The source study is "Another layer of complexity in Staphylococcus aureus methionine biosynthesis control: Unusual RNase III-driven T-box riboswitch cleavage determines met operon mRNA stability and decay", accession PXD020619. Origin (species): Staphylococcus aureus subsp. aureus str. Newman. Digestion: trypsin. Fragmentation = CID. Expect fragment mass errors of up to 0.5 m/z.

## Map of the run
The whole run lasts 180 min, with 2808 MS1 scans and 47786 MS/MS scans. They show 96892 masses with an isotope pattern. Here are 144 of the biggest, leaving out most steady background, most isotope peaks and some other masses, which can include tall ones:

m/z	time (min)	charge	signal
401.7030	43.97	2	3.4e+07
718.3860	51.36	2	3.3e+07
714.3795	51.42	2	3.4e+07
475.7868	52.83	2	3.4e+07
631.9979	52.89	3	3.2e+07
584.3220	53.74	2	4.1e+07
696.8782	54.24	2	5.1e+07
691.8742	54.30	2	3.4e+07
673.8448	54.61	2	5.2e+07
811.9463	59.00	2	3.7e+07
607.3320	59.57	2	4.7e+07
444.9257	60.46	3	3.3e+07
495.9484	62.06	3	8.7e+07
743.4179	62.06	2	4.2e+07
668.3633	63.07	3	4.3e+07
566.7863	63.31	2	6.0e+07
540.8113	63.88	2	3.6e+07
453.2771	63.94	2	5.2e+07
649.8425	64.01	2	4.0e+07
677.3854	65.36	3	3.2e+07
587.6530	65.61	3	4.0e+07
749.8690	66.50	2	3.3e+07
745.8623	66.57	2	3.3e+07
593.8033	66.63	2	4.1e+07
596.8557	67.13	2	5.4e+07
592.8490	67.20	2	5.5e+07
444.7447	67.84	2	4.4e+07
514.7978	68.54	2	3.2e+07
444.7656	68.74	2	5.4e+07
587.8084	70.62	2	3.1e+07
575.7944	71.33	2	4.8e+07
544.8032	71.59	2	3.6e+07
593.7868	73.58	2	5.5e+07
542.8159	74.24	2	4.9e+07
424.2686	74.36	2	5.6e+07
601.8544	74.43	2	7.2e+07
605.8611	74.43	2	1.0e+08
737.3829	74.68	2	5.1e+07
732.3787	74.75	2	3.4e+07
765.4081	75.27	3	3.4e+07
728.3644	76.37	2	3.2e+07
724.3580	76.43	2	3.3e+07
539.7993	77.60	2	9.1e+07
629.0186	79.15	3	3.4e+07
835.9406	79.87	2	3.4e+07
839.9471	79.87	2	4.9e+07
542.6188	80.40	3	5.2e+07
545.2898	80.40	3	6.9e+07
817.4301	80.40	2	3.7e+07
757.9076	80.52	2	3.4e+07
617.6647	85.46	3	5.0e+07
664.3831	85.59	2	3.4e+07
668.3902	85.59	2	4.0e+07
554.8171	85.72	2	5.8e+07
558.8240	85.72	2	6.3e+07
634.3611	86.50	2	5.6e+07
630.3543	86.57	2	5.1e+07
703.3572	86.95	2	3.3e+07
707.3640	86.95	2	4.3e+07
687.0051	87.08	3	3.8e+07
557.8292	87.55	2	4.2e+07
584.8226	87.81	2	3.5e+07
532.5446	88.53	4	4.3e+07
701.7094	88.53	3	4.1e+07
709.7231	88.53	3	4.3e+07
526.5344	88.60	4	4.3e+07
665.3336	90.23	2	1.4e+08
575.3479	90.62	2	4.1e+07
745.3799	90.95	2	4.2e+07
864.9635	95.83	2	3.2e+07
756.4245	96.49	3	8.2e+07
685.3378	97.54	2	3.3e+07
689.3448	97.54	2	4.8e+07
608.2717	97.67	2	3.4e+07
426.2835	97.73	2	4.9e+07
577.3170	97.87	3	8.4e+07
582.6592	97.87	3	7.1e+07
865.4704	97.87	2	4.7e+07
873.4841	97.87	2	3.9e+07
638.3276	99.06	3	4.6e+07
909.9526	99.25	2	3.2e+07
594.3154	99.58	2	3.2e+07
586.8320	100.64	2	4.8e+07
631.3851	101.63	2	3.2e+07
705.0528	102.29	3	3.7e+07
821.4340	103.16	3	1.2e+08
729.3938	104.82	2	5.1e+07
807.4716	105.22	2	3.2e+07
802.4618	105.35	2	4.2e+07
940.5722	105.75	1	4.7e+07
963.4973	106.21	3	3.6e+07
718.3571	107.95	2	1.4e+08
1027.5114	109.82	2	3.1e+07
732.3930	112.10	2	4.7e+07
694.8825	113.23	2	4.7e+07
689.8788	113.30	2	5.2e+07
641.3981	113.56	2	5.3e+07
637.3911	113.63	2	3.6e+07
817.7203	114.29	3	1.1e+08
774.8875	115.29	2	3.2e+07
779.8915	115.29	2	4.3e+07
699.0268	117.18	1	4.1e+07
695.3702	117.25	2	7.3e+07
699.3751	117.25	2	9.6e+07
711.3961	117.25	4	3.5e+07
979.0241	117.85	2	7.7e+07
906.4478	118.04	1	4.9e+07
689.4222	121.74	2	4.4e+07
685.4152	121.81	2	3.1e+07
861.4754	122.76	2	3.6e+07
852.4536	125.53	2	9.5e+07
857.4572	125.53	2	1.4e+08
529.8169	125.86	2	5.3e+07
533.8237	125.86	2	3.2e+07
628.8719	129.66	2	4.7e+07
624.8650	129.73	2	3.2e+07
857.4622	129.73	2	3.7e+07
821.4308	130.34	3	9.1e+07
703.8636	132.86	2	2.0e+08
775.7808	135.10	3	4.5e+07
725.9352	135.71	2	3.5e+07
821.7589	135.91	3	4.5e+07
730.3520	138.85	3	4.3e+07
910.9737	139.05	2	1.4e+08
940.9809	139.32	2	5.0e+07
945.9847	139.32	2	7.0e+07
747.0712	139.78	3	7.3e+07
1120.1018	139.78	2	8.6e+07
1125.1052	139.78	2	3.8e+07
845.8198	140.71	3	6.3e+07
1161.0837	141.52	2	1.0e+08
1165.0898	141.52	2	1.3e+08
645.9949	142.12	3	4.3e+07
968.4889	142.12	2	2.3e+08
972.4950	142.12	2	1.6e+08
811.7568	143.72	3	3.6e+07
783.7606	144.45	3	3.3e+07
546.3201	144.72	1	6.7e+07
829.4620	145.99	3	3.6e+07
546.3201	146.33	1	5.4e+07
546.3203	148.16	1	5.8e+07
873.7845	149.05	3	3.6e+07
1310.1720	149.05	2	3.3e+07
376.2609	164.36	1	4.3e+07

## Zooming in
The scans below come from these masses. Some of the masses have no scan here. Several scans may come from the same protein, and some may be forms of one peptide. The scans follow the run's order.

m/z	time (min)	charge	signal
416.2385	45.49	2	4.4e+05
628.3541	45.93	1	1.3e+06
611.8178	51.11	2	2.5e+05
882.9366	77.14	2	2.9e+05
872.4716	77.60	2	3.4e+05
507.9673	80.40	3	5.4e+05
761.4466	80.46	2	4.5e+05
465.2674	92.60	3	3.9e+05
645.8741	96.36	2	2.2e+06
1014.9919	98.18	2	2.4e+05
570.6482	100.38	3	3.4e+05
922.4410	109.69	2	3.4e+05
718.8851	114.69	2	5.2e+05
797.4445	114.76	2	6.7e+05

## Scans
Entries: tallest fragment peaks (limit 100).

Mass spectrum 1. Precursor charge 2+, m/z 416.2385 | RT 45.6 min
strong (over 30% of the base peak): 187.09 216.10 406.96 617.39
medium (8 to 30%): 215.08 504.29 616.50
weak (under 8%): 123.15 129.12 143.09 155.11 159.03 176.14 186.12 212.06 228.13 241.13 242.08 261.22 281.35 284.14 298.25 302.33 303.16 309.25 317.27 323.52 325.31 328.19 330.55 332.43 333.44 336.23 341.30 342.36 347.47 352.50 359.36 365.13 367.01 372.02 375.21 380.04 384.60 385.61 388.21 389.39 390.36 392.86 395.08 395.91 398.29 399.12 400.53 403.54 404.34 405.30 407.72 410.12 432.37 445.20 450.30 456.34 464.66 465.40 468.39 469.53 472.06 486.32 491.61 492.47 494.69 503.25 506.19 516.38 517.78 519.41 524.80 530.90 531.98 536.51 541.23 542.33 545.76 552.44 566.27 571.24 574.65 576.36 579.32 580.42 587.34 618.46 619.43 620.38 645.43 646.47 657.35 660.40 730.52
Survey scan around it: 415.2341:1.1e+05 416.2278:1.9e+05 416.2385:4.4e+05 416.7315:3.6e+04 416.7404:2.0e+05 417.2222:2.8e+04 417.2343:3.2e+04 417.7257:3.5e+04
Potential peptides:
* TLLYEGK[Label:13C(6)15N(2)] (almost certain)
Ion assignments: 212.06 [y2] | 504.29 [y4] | 617.39 [y5] | 215.08 [b2] | 328.19 [b3] | 620.38 [b5] | 486.32 [y4-H2O] | 187.09 [a2] | 406.96 [parent-H2O^2+] | 618.46 [y5 isotope]

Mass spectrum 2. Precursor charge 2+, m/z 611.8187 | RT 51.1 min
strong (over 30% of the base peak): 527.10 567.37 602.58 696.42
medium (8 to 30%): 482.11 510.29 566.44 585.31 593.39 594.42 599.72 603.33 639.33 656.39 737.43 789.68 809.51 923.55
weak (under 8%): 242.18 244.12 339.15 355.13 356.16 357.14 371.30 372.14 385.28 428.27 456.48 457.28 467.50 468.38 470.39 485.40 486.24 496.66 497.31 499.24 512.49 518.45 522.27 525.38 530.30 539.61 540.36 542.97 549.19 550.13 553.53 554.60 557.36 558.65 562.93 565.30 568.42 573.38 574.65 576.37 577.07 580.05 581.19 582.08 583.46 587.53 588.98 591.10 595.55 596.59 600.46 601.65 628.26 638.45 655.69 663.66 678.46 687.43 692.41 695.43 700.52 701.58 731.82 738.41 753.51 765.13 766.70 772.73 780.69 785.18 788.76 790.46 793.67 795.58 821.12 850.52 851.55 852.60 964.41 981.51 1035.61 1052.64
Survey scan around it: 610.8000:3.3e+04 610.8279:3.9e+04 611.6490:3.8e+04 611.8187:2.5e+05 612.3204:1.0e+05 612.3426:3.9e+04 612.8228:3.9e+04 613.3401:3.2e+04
Potential peptides:
* AVENLEPVEGR[Label:13C(6)15N(4)] (almost certain)
Ion assignments: 242.18 [y2] | 371.30 [y3] | 470.39 [y4] | 567.37 [y5] | 696.42 [y6] | 809.51 [y7] | 923.55 [y8] | 1052.64 [y9] | 527.10 [y9^2+] | 656.39 [b6] | 753.51 [b7] | 852.60 [b8] | 981.51 [b9] | 510.29 [b5-NH3] | 638.45 [b6-H2O] | 639.33 [b6-NH3] | 602.58 [parent-H2O^2+] | 568.42 [y5 isotope]

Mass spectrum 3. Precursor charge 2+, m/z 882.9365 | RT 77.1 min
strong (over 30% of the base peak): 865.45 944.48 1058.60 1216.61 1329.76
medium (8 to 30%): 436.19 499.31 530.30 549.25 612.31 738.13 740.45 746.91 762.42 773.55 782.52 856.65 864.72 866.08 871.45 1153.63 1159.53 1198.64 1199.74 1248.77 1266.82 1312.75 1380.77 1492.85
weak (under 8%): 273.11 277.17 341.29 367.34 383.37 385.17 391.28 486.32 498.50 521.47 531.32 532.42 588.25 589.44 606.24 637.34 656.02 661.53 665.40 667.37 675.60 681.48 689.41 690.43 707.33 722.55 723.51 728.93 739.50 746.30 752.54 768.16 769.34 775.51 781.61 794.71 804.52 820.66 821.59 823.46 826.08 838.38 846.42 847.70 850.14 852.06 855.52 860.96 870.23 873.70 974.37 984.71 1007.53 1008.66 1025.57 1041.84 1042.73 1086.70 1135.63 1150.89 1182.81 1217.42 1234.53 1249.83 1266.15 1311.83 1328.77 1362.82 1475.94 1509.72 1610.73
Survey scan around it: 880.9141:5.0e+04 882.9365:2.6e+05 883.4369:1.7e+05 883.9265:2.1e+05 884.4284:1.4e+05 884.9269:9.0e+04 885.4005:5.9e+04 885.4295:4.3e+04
Potential peptides:
* NSAYLGTNGFQINETK[Label:13C(6)15N(2)] (almost certain)
Ion assignments: 385.17 [y3] | 499.31 [y4] | 612.31 [y5] | 740.45 [y6] | 944.48 [y8] | 1058.60 [y9] | 1159.53 [y10] | 1216.61 [y11] | 1329.76 [y12] | 1492.85 [y13] | 746.91 [y13^2+] | 782.52 [y14^2+] | 273.11 [b3] | 436.19 [b4] | 549.25 [b5] | 606.24 [b6] | 707.33 [b7] | 821.59 [b8] | 1025.57 [b10] | 1153.63 [b11] | 1266.82 [b12] | 1380.77 [b13] | 1509.72 [b14] | 1610.73 [b15] | 367.34 [y3-H2O] | 723.51 [y6-NH3] | 1198.64 [y11-H2O] | 1311.83 [y12-H2O] | 1312.75 [y12-NH3] | 738.13 [y13-H2O^2+] | 773.55 [y14-H2O^2+] | 588.25 [b6-H2O] | 689.41 [b7-H2O] | 804.52 [b8-NH3] | 1007.53 [b10-H2O] | 1135.63 [b11-H2O] | 1248.77 [b12-H2O] | 1362.82 [b13-H2O] | 1008.66 [b10-H2O isotope] | 1199.74 [y11-H2O isotope] | 1217.42 [y11 isotope] | 1249.83 [b12-H2O isotope]

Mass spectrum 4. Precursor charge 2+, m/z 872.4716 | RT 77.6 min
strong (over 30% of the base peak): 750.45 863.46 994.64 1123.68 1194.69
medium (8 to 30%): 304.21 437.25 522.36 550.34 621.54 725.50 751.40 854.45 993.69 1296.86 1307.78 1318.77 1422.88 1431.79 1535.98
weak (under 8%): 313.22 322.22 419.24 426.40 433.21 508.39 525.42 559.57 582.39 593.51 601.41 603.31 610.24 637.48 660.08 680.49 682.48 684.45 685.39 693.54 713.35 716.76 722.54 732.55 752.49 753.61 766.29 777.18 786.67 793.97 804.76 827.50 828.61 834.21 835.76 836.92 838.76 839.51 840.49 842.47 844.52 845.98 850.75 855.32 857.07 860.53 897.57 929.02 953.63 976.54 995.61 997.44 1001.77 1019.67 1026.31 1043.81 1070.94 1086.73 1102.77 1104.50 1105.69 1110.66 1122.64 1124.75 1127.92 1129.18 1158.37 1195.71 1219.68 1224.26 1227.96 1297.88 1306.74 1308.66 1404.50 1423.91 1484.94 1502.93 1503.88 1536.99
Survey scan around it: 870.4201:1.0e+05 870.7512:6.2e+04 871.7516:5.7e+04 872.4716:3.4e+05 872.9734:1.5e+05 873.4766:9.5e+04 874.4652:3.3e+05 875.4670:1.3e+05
Potential peptides:
* HAIDIAEPGDTVVLASK[Label:13C(6)15N(2)] (almost certain)
Ion assignments: 313.22 [y3] | 426.40 [y4] | 525.42 [y5] | 725.50 [y7] | 897.57 [y9] | 994.64 [y10] | 1123.68 [y11] | 1194.69 [y12] | 1307.78 [y13] | 1422.88 [y14] | 1535.98 [y15] | 322.22 [b3] | 437.25 [b4] | 550.34 [b5] | 621.54 [b6] | 750.45 [b7] | 1019.67 [b10] | 1219.68 [b12] | 1318.77 [b13] | 1431.79 [b14] | 1502.93 [b15] | 508.39 [y5-NH3] | 976.54 [y10-H2O] | 1105.69 [y11-H2O] | 304.21 [b3-H2O] | 419.24 [b4-H2O] | 603.31 [b6-H2O] | 522.36 [a5] | 722.54 [a7] | 863.46 [parent-H2O^2+] | 751.40 [b7 isotope] | 995.61 [y10 isotope] | 1124.75 [y11 isotope] | 1195.71 [y12 isotope] | 1308.66 [y13 isotope] | 1423.91 [y14 isotope] | 1503.88 [b15 isotope] | 1536.99 [y15 isotope]

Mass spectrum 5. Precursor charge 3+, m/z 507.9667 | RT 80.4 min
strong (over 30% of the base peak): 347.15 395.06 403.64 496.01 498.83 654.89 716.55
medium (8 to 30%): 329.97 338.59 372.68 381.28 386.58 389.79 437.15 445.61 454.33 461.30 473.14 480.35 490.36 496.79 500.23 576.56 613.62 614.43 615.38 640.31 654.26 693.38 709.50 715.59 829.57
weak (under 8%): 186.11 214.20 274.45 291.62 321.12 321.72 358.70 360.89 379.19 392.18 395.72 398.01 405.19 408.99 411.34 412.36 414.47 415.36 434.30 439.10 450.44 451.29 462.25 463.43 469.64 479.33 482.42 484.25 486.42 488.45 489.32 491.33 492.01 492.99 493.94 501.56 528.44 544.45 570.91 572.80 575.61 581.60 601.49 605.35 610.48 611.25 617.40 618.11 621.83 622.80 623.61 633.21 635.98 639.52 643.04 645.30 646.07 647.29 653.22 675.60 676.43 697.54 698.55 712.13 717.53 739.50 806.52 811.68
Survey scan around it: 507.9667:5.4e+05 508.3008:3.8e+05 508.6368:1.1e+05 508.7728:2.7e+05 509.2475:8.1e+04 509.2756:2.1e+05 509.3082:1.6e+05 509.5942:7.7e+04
Potential peptides:
* GR[Label:13C(6)15N(4)]LNNQITSIIFK[Label:13C(6)15N(2)] (almost certain)
Ion assignments: 528.44 [y4] | 716.55 [y6] | 829.57 [y7] | 451.29 [b4] | 693.38 [b6] | 347.15 [b6^2+] | 806.52 [b7] | 403.64 [b7^2+] | 454.33 [b8^2+] | 717.53 [y6 isotope]

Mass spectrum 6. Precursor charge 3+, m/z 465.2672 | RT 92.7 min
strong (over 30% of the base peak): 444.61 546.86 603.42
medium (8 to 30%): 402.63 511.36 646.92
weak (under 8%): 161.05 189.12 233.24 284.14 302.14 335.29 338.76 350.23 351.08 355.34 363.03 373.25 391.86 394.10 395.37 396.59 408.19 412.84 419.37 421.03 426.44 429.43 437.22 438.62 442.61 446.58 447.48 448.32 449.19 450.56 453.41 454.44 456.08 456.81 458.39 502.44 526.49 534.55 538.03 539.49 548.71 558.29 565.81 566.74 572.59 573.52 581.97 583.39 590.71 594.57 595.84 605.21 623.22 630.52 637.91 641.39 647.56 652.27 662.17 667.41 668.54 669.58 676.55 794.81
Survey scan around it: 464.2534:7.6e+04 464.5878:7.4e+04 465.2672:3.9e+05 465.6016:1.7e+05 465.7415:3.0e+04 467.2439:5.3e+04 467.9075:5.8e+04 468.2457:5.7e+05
Potential peptides:
* TSIATMIHLIQR[Label:13C(6)15N(4)] (almost certain)
Ion assignments: 539.49 [y4] | 338.76 [y5^2+] | 511.36 [y8^2+] | 546.86 [y9^2+] | 603.42 [y10^2+] | 402.63 [y10^3+] | 646.92 [y11^2+] | 189.12 [b2] | 408.19 [y3-H2O] | 284.14 [b3-H2O] | 161.05 [a2]

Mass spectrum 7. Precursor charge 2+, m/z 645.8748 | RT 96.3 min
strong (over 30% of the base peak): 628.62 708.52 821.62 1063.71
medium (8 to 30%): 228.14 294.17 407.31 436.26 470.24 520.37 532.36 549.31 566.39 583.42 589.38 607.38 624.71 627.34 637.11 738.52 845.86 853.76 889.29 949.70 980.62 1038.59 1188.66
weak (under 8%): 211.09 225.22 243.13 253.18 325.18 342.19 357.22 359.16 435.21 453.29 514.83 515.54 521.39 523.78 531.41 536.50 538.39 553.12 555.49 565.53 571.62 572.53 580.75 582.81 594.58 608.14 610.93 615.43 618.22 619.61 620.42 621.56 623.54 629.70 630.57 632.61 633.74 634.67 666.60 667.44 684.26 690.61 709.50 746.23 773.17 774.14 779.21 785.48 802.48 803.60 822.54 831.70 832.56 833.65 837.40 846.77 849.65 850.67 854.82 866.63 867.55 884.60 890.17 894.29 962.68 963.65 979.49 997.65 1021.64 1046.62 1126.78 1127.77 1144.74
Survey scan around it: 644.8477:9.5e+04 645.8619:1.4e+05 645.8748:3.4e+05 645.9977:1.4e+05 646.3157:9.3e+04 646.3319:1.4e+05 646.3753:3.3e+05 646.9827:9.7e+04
Potential peptides:
* LNNQITSIIFK (almost certain)
Ion assignments: 294.17 [y2] | 407.31 [y3] | 520.37 [y4] | 607.38 [y5] | 708.52 [y6] | 821.62 [y7] | 949.70 [y8] | 1063.71 [y9] | 532.36 [y9^2+] | 228.14 [b2] | 342.19 [b3] | 470.24 [b4] | 583.42 [b5] | 884.60 [b8] | 997.65 [b9] | 1144.74 [b10] | 1046.62 [y9-NH3] | 211.09 [b2-NH3] | 325.18 [b3-NH3] | 453.29 [b4-NH3] | 566.39 [b5-NH3] | 667.44 [b6-NH3] | 866.63 [b8-H2O] | 867.55 [b8-NH3] | 980.62 [b9-NH3] | 1126.78 [b10-H2O] | 589.38 [y5-H2O or y10^2+] | 637.11 [parent-H2O^2+] | 521.39 [y4 isotope] | 709.50 [y6 isotope] | 822.54 [y7 isotope]

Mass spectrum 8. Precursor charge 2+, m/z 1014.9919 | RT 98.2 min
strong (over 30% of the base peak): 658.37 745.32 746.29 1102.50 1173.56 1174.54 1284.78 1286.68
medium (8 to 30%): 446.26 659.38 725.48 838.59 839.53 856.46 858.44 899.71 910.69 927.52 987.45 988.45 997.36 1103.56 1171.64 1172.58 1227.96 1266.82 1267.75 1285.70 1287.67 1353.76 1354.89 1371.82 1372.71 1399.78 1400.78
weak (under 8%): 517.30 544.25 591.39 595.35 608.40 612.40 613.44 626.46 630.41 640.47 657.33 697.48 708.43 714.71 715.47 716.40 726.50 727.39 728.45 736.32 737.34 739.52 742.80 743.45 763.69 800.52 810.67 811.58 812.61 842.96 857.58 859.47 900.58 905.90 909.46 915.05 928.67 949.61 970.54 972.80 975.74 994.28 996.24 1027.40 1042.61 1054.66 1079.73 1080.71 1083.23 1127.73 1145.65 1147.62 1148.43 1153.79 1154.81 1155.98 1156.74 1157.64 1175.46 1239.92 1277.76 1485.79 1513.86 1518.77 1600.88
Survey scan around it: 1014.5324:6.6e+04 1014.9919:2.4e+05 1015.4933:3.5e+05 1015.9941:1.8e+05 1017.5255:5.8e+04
Potential peptides:
* TETGQILLADEISPDTC[Carbamidomethyl]R[Label:13C(6)15N(4)] (almost certain)
Ion assignments: 446.26 [y3] | 658.37 [y5] | 745.32 [y6] | 858.44 [y7] | 987.45 [y8] | 1102.50 [y9] | 1173.56 [y10] | 1286.68 [y11] | 1399.78 [y12] | 517.30 [b5] | 630.41 [b6] | 743.45 [b7] | 856.46 [b8] | 927.52 [b9] | 1042.61 [b10] | 1171.64 [b11] | 1284.78 [b12] | 1371.82 [b13] | 544.25 [y4-NH3] | 970.54 [y8-NH3] | 612.40 [b6-H2O] | 725.48 [b7-H2O] | 838.59 [b8-H2O] | 909.46 [b9-H2O] | 1267.75 [b12-NH3] | 1353.76 [b13-H2O] | 659.38 [y5 isotope] | 746.29 [y6 isotope] | 857.58 [b8 isotope] | 859.47 [y7 isotope] | 928.67 [b9 isotope] | 988.45 [y8 isotope] | 1103.56 [y9 isotope] | 1172.58 [b11 isotope] | 1174.54 [y10 isotope] | 1285.70 [b12 isotope] | 1287.67 [y11 isotope] | 1354.89 [b13-H2O isotope] | 1400.78 [y12 isotope]

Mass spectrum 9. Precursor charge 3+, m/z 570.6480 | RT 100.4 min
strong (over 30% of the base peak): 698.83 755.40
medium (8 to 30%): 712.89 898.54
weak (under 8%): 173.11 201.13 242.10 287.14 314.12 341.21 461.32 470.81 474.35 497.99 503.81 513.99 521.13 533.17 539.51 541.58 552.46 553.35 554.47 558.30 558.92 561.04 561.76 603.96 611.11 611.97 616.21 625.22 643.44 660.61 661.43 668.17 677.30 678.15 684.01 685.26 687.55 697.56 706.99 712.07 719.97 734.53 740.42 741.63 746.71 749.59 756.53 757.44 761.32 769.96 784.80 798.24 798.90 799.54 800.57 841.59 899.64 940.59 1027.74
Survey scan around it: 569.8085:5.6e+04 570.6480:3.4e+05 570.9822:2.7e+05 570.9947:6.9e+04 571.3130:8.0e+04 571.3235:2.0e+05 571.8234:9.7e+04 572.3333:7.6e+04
Potential peptides:
* SLLFSQLGEDLSK[Label:13C(6)15N(2)]EK[Label:13C(6)15N(2)] (about even)
Ion assignments: 625.22 [y11^2+] | 698.83 [y12^2+] | 755.40 [y13^2+] | 201.13 [b2] | 314.12 [b3] | 173.11 [a2]

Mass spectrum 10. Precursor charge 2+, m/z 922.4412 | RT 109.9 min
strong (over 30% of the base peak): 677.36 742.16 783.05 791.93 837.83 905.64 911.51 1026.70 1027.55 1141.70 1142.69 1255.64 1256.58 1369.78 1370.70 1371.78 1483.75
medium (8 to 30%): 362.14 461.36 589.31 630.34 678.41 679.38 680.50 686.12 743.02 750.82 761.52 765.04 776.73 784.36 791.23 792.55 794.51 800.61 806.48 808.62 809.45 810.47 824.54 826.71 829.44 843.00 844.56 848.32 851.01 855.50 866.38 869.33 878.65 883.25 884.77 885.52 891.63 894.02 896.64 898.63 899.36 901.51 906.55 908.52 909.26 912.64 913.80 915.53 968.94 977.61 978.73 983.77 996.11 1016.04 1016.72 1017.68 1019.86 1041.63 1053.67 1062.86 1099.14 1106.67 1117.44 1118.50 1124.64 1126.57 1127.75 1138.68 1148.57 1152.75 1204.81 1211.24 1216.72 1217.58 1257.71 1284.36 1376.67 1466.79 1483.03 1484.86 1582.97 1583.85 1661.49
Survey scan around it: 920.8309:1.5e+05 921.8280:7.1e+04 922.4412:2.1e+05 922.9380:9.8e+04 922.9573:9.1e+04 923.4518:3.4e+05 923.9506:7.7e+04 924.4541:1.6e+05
Potential peptides:
* YVVLNNDDSFSEYLR[Label:13C(6)15N(4)] (almost certain)
Ion assignments: 461.36 [y3] | 677.36 [y5] | 824.54 [y6] | 911.51 [y7] | 1026.70 [y8] | 1141.70 [y9] | 1255.64 [y10] | 1369.78 [y11] | 742.16 [y12^2+] | 362.14 [b3] | 589.31 [b5] | 806.48 [y6-H2O] | 1124.64 [y9-NH3] | 800.61 [b7-H2O] | 915.53 [b8-H2O] | 913.80 [parent-H2O^2+] | 678.41 [y5 isotope] | 912.64 [y7 isotope]

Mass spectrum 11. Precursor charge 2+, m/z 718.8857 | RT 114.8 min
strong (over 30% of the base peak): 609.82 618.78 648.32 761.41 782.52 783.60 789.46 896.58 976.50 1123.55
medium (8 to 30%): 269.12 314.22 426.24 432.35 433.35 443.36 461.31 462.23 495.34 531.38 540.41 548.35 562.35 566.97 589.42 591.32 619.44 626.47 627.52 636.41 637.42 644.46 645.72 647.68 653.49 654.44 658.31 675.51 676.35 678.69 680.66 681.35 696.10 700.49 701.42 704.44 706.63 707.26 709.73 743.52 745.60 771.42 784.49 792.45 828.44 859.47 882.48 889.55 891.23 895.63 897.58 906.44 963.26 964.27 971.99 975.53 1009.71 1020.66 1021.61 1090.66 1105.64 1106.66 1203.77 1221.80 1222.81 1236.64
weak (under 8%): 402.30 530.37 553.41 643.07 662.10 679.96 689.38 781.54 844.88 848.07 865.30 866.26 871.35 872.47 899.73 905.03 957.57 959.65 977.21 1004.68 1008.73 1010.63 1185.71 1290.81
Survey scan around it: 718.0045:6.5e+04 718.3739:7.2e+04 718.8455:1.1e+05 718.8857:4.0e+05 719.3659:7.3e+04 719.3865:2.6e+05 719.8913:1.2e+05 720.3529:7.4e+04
Potential peptides:
* SLLFSQLGEDLSK (almost certain)
Ion assignments: 462.23 [y4] | 591.32 [y5] | 648.32 [y6] | 761.41 [y7] | 889.55 [y8] | 976.50 [y9] | 1123.55 [y10] | 562.35 [y10^2+] | 1236.64 [y11] | 618.78 [y11^2+] | 675.51 [y12^2+] | 314.22 [b3] | 461.31 [b4] | 548.35 [b5] | 789.46 [b7] | 975.53 [b9] | 1090.66 [b10] | 1203.77 [b11] | 1290.81 [b12] | 872.47 [y8-NH3] | 553.41 [y10-H2O^2+] | 609.82 [y11-H2O^2+] | 443.36 [b4-H2O] | 530.37 [b5-H2O] | 658.31 [b6-H2O] | 771.42 [b7-H2O] | 828.44 [b8-H2O] | 957.57 [b9-H2O] | 1185.71 [b11-H2O]

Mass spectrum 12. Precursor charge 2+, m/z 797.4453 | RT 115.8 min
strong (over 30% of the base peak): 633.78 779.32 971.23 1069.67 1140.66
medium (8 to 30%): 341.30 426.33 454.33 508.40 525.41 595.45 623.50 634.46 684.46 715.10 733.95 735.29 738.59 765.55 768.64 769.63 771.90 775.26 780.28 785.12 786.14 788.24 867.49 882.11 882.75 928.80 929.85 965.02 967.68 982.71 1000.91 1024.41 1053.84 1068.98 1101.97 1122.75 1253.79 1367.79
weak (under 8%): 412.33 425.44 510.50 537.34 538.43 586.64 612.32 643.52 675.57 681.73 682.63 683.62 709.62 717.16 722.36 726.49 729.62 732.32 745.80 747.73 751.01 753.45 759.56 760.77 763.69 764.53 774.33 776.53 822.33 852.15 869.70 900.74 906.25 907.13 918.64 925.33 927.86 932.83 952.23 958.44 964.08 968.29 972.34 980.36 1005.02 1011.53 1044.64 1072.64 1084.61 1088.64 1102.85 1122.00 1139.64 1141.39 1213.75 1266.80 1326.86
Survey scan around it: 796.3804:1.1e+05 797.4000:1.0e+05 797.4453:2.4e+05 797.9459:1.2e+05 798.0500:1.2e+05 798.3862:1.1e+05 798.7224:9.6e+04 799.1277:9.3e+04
Potential peptides:
* LLNIASDEDIEILK[Label:13C(6)15N(2)] (almost certain)
Ion assignments: 510.50 [y4] | 623.50 [y5] | 738.59 [y6] | 867.49 [y7] | 982.71 [y8] | 1069.67 [y9] | 1140.66 [y10] | 1253.79 [y11] | 1367.79 [y12] | 684.46 [y12^2+] | 341.30 [b3] | 454.33 [b4] | 525.41 [b5] | 1084.61 [b10] | 1213.75 [b11] | 1326.86 [b12] | 508.40 [b5-NH3] | 595.45 [b6-NH3] | 426.33 [a4]

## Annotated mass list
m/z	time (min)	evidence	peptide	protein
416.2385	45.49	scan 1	TLLYEGK[Label:13C(6)15N(2)]	purC
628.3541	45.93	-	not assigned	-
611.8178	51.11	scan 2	AVENLEPVEGR[Label:13C(6)15N(4)]	murE
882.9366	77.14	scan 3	NSAYLGTNGFQINETK[Label:13C(6)15N(2)]	murE
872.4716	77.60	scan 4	HAIDIAEPGDTVVLASK[Label:13C(6)15N(2)]	murE
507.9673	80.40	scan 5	GR[Label:13C(6)15N(4)]LNNQITSIIFK[Label:13C(6)15N(2)]	purC
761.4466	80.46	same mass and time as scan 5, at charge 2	GR[Label:13C(6)15N(4)]LNNQITSIIFK[Label:13C(6)15N(2)]	purC
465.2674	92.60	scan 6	TSIATMIHLIQR[Label:13C(6)15N(4)]	murE
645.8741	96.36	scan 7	LNNQITSIIFK	purC
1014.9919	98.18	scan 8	TETGQILLADEISPDTC[Carbamidomethyl]R[Label:13C(6)15N(4)]	purC
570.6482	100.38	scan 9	SLLFSQLGEDLSK[Label:13C(6)15N(2)]EK[Label:13C(6)15N(2)] (uncertain)	murE, if the peptide is right
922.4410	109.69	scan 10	YVVLNNDDSFSEYLR[Label:13C(6)15N(4)]	murE
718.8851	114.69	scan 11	SLLFSQLGEDLSK	murE
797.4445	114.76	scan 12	LLNIASDEDIEILK[Label:13C(6)15N(2)]	purC

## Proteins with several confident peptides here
- Scans 1, 5, 7, 8 and 12: 5 peptides of Phosphoribosylaminoimidazole-succinocarboxamide synthase (purC, A6QFS5). These scans cover residues 2-8, 44-56, 136-149 and 180-197 of its 234 residues.
- Scans 2, 3, 4, 6, 10 and 11: 6 peptides of UDP-N-acetylmuramoyl-L-alanyl-D-glutamate--L-lysine ligase (murE, P65479). These scans cover residues 115-126, 131-146, 220-232, 235-249, 325-335 and 441-457 of its 494 residues. Scan 9 may belong here too.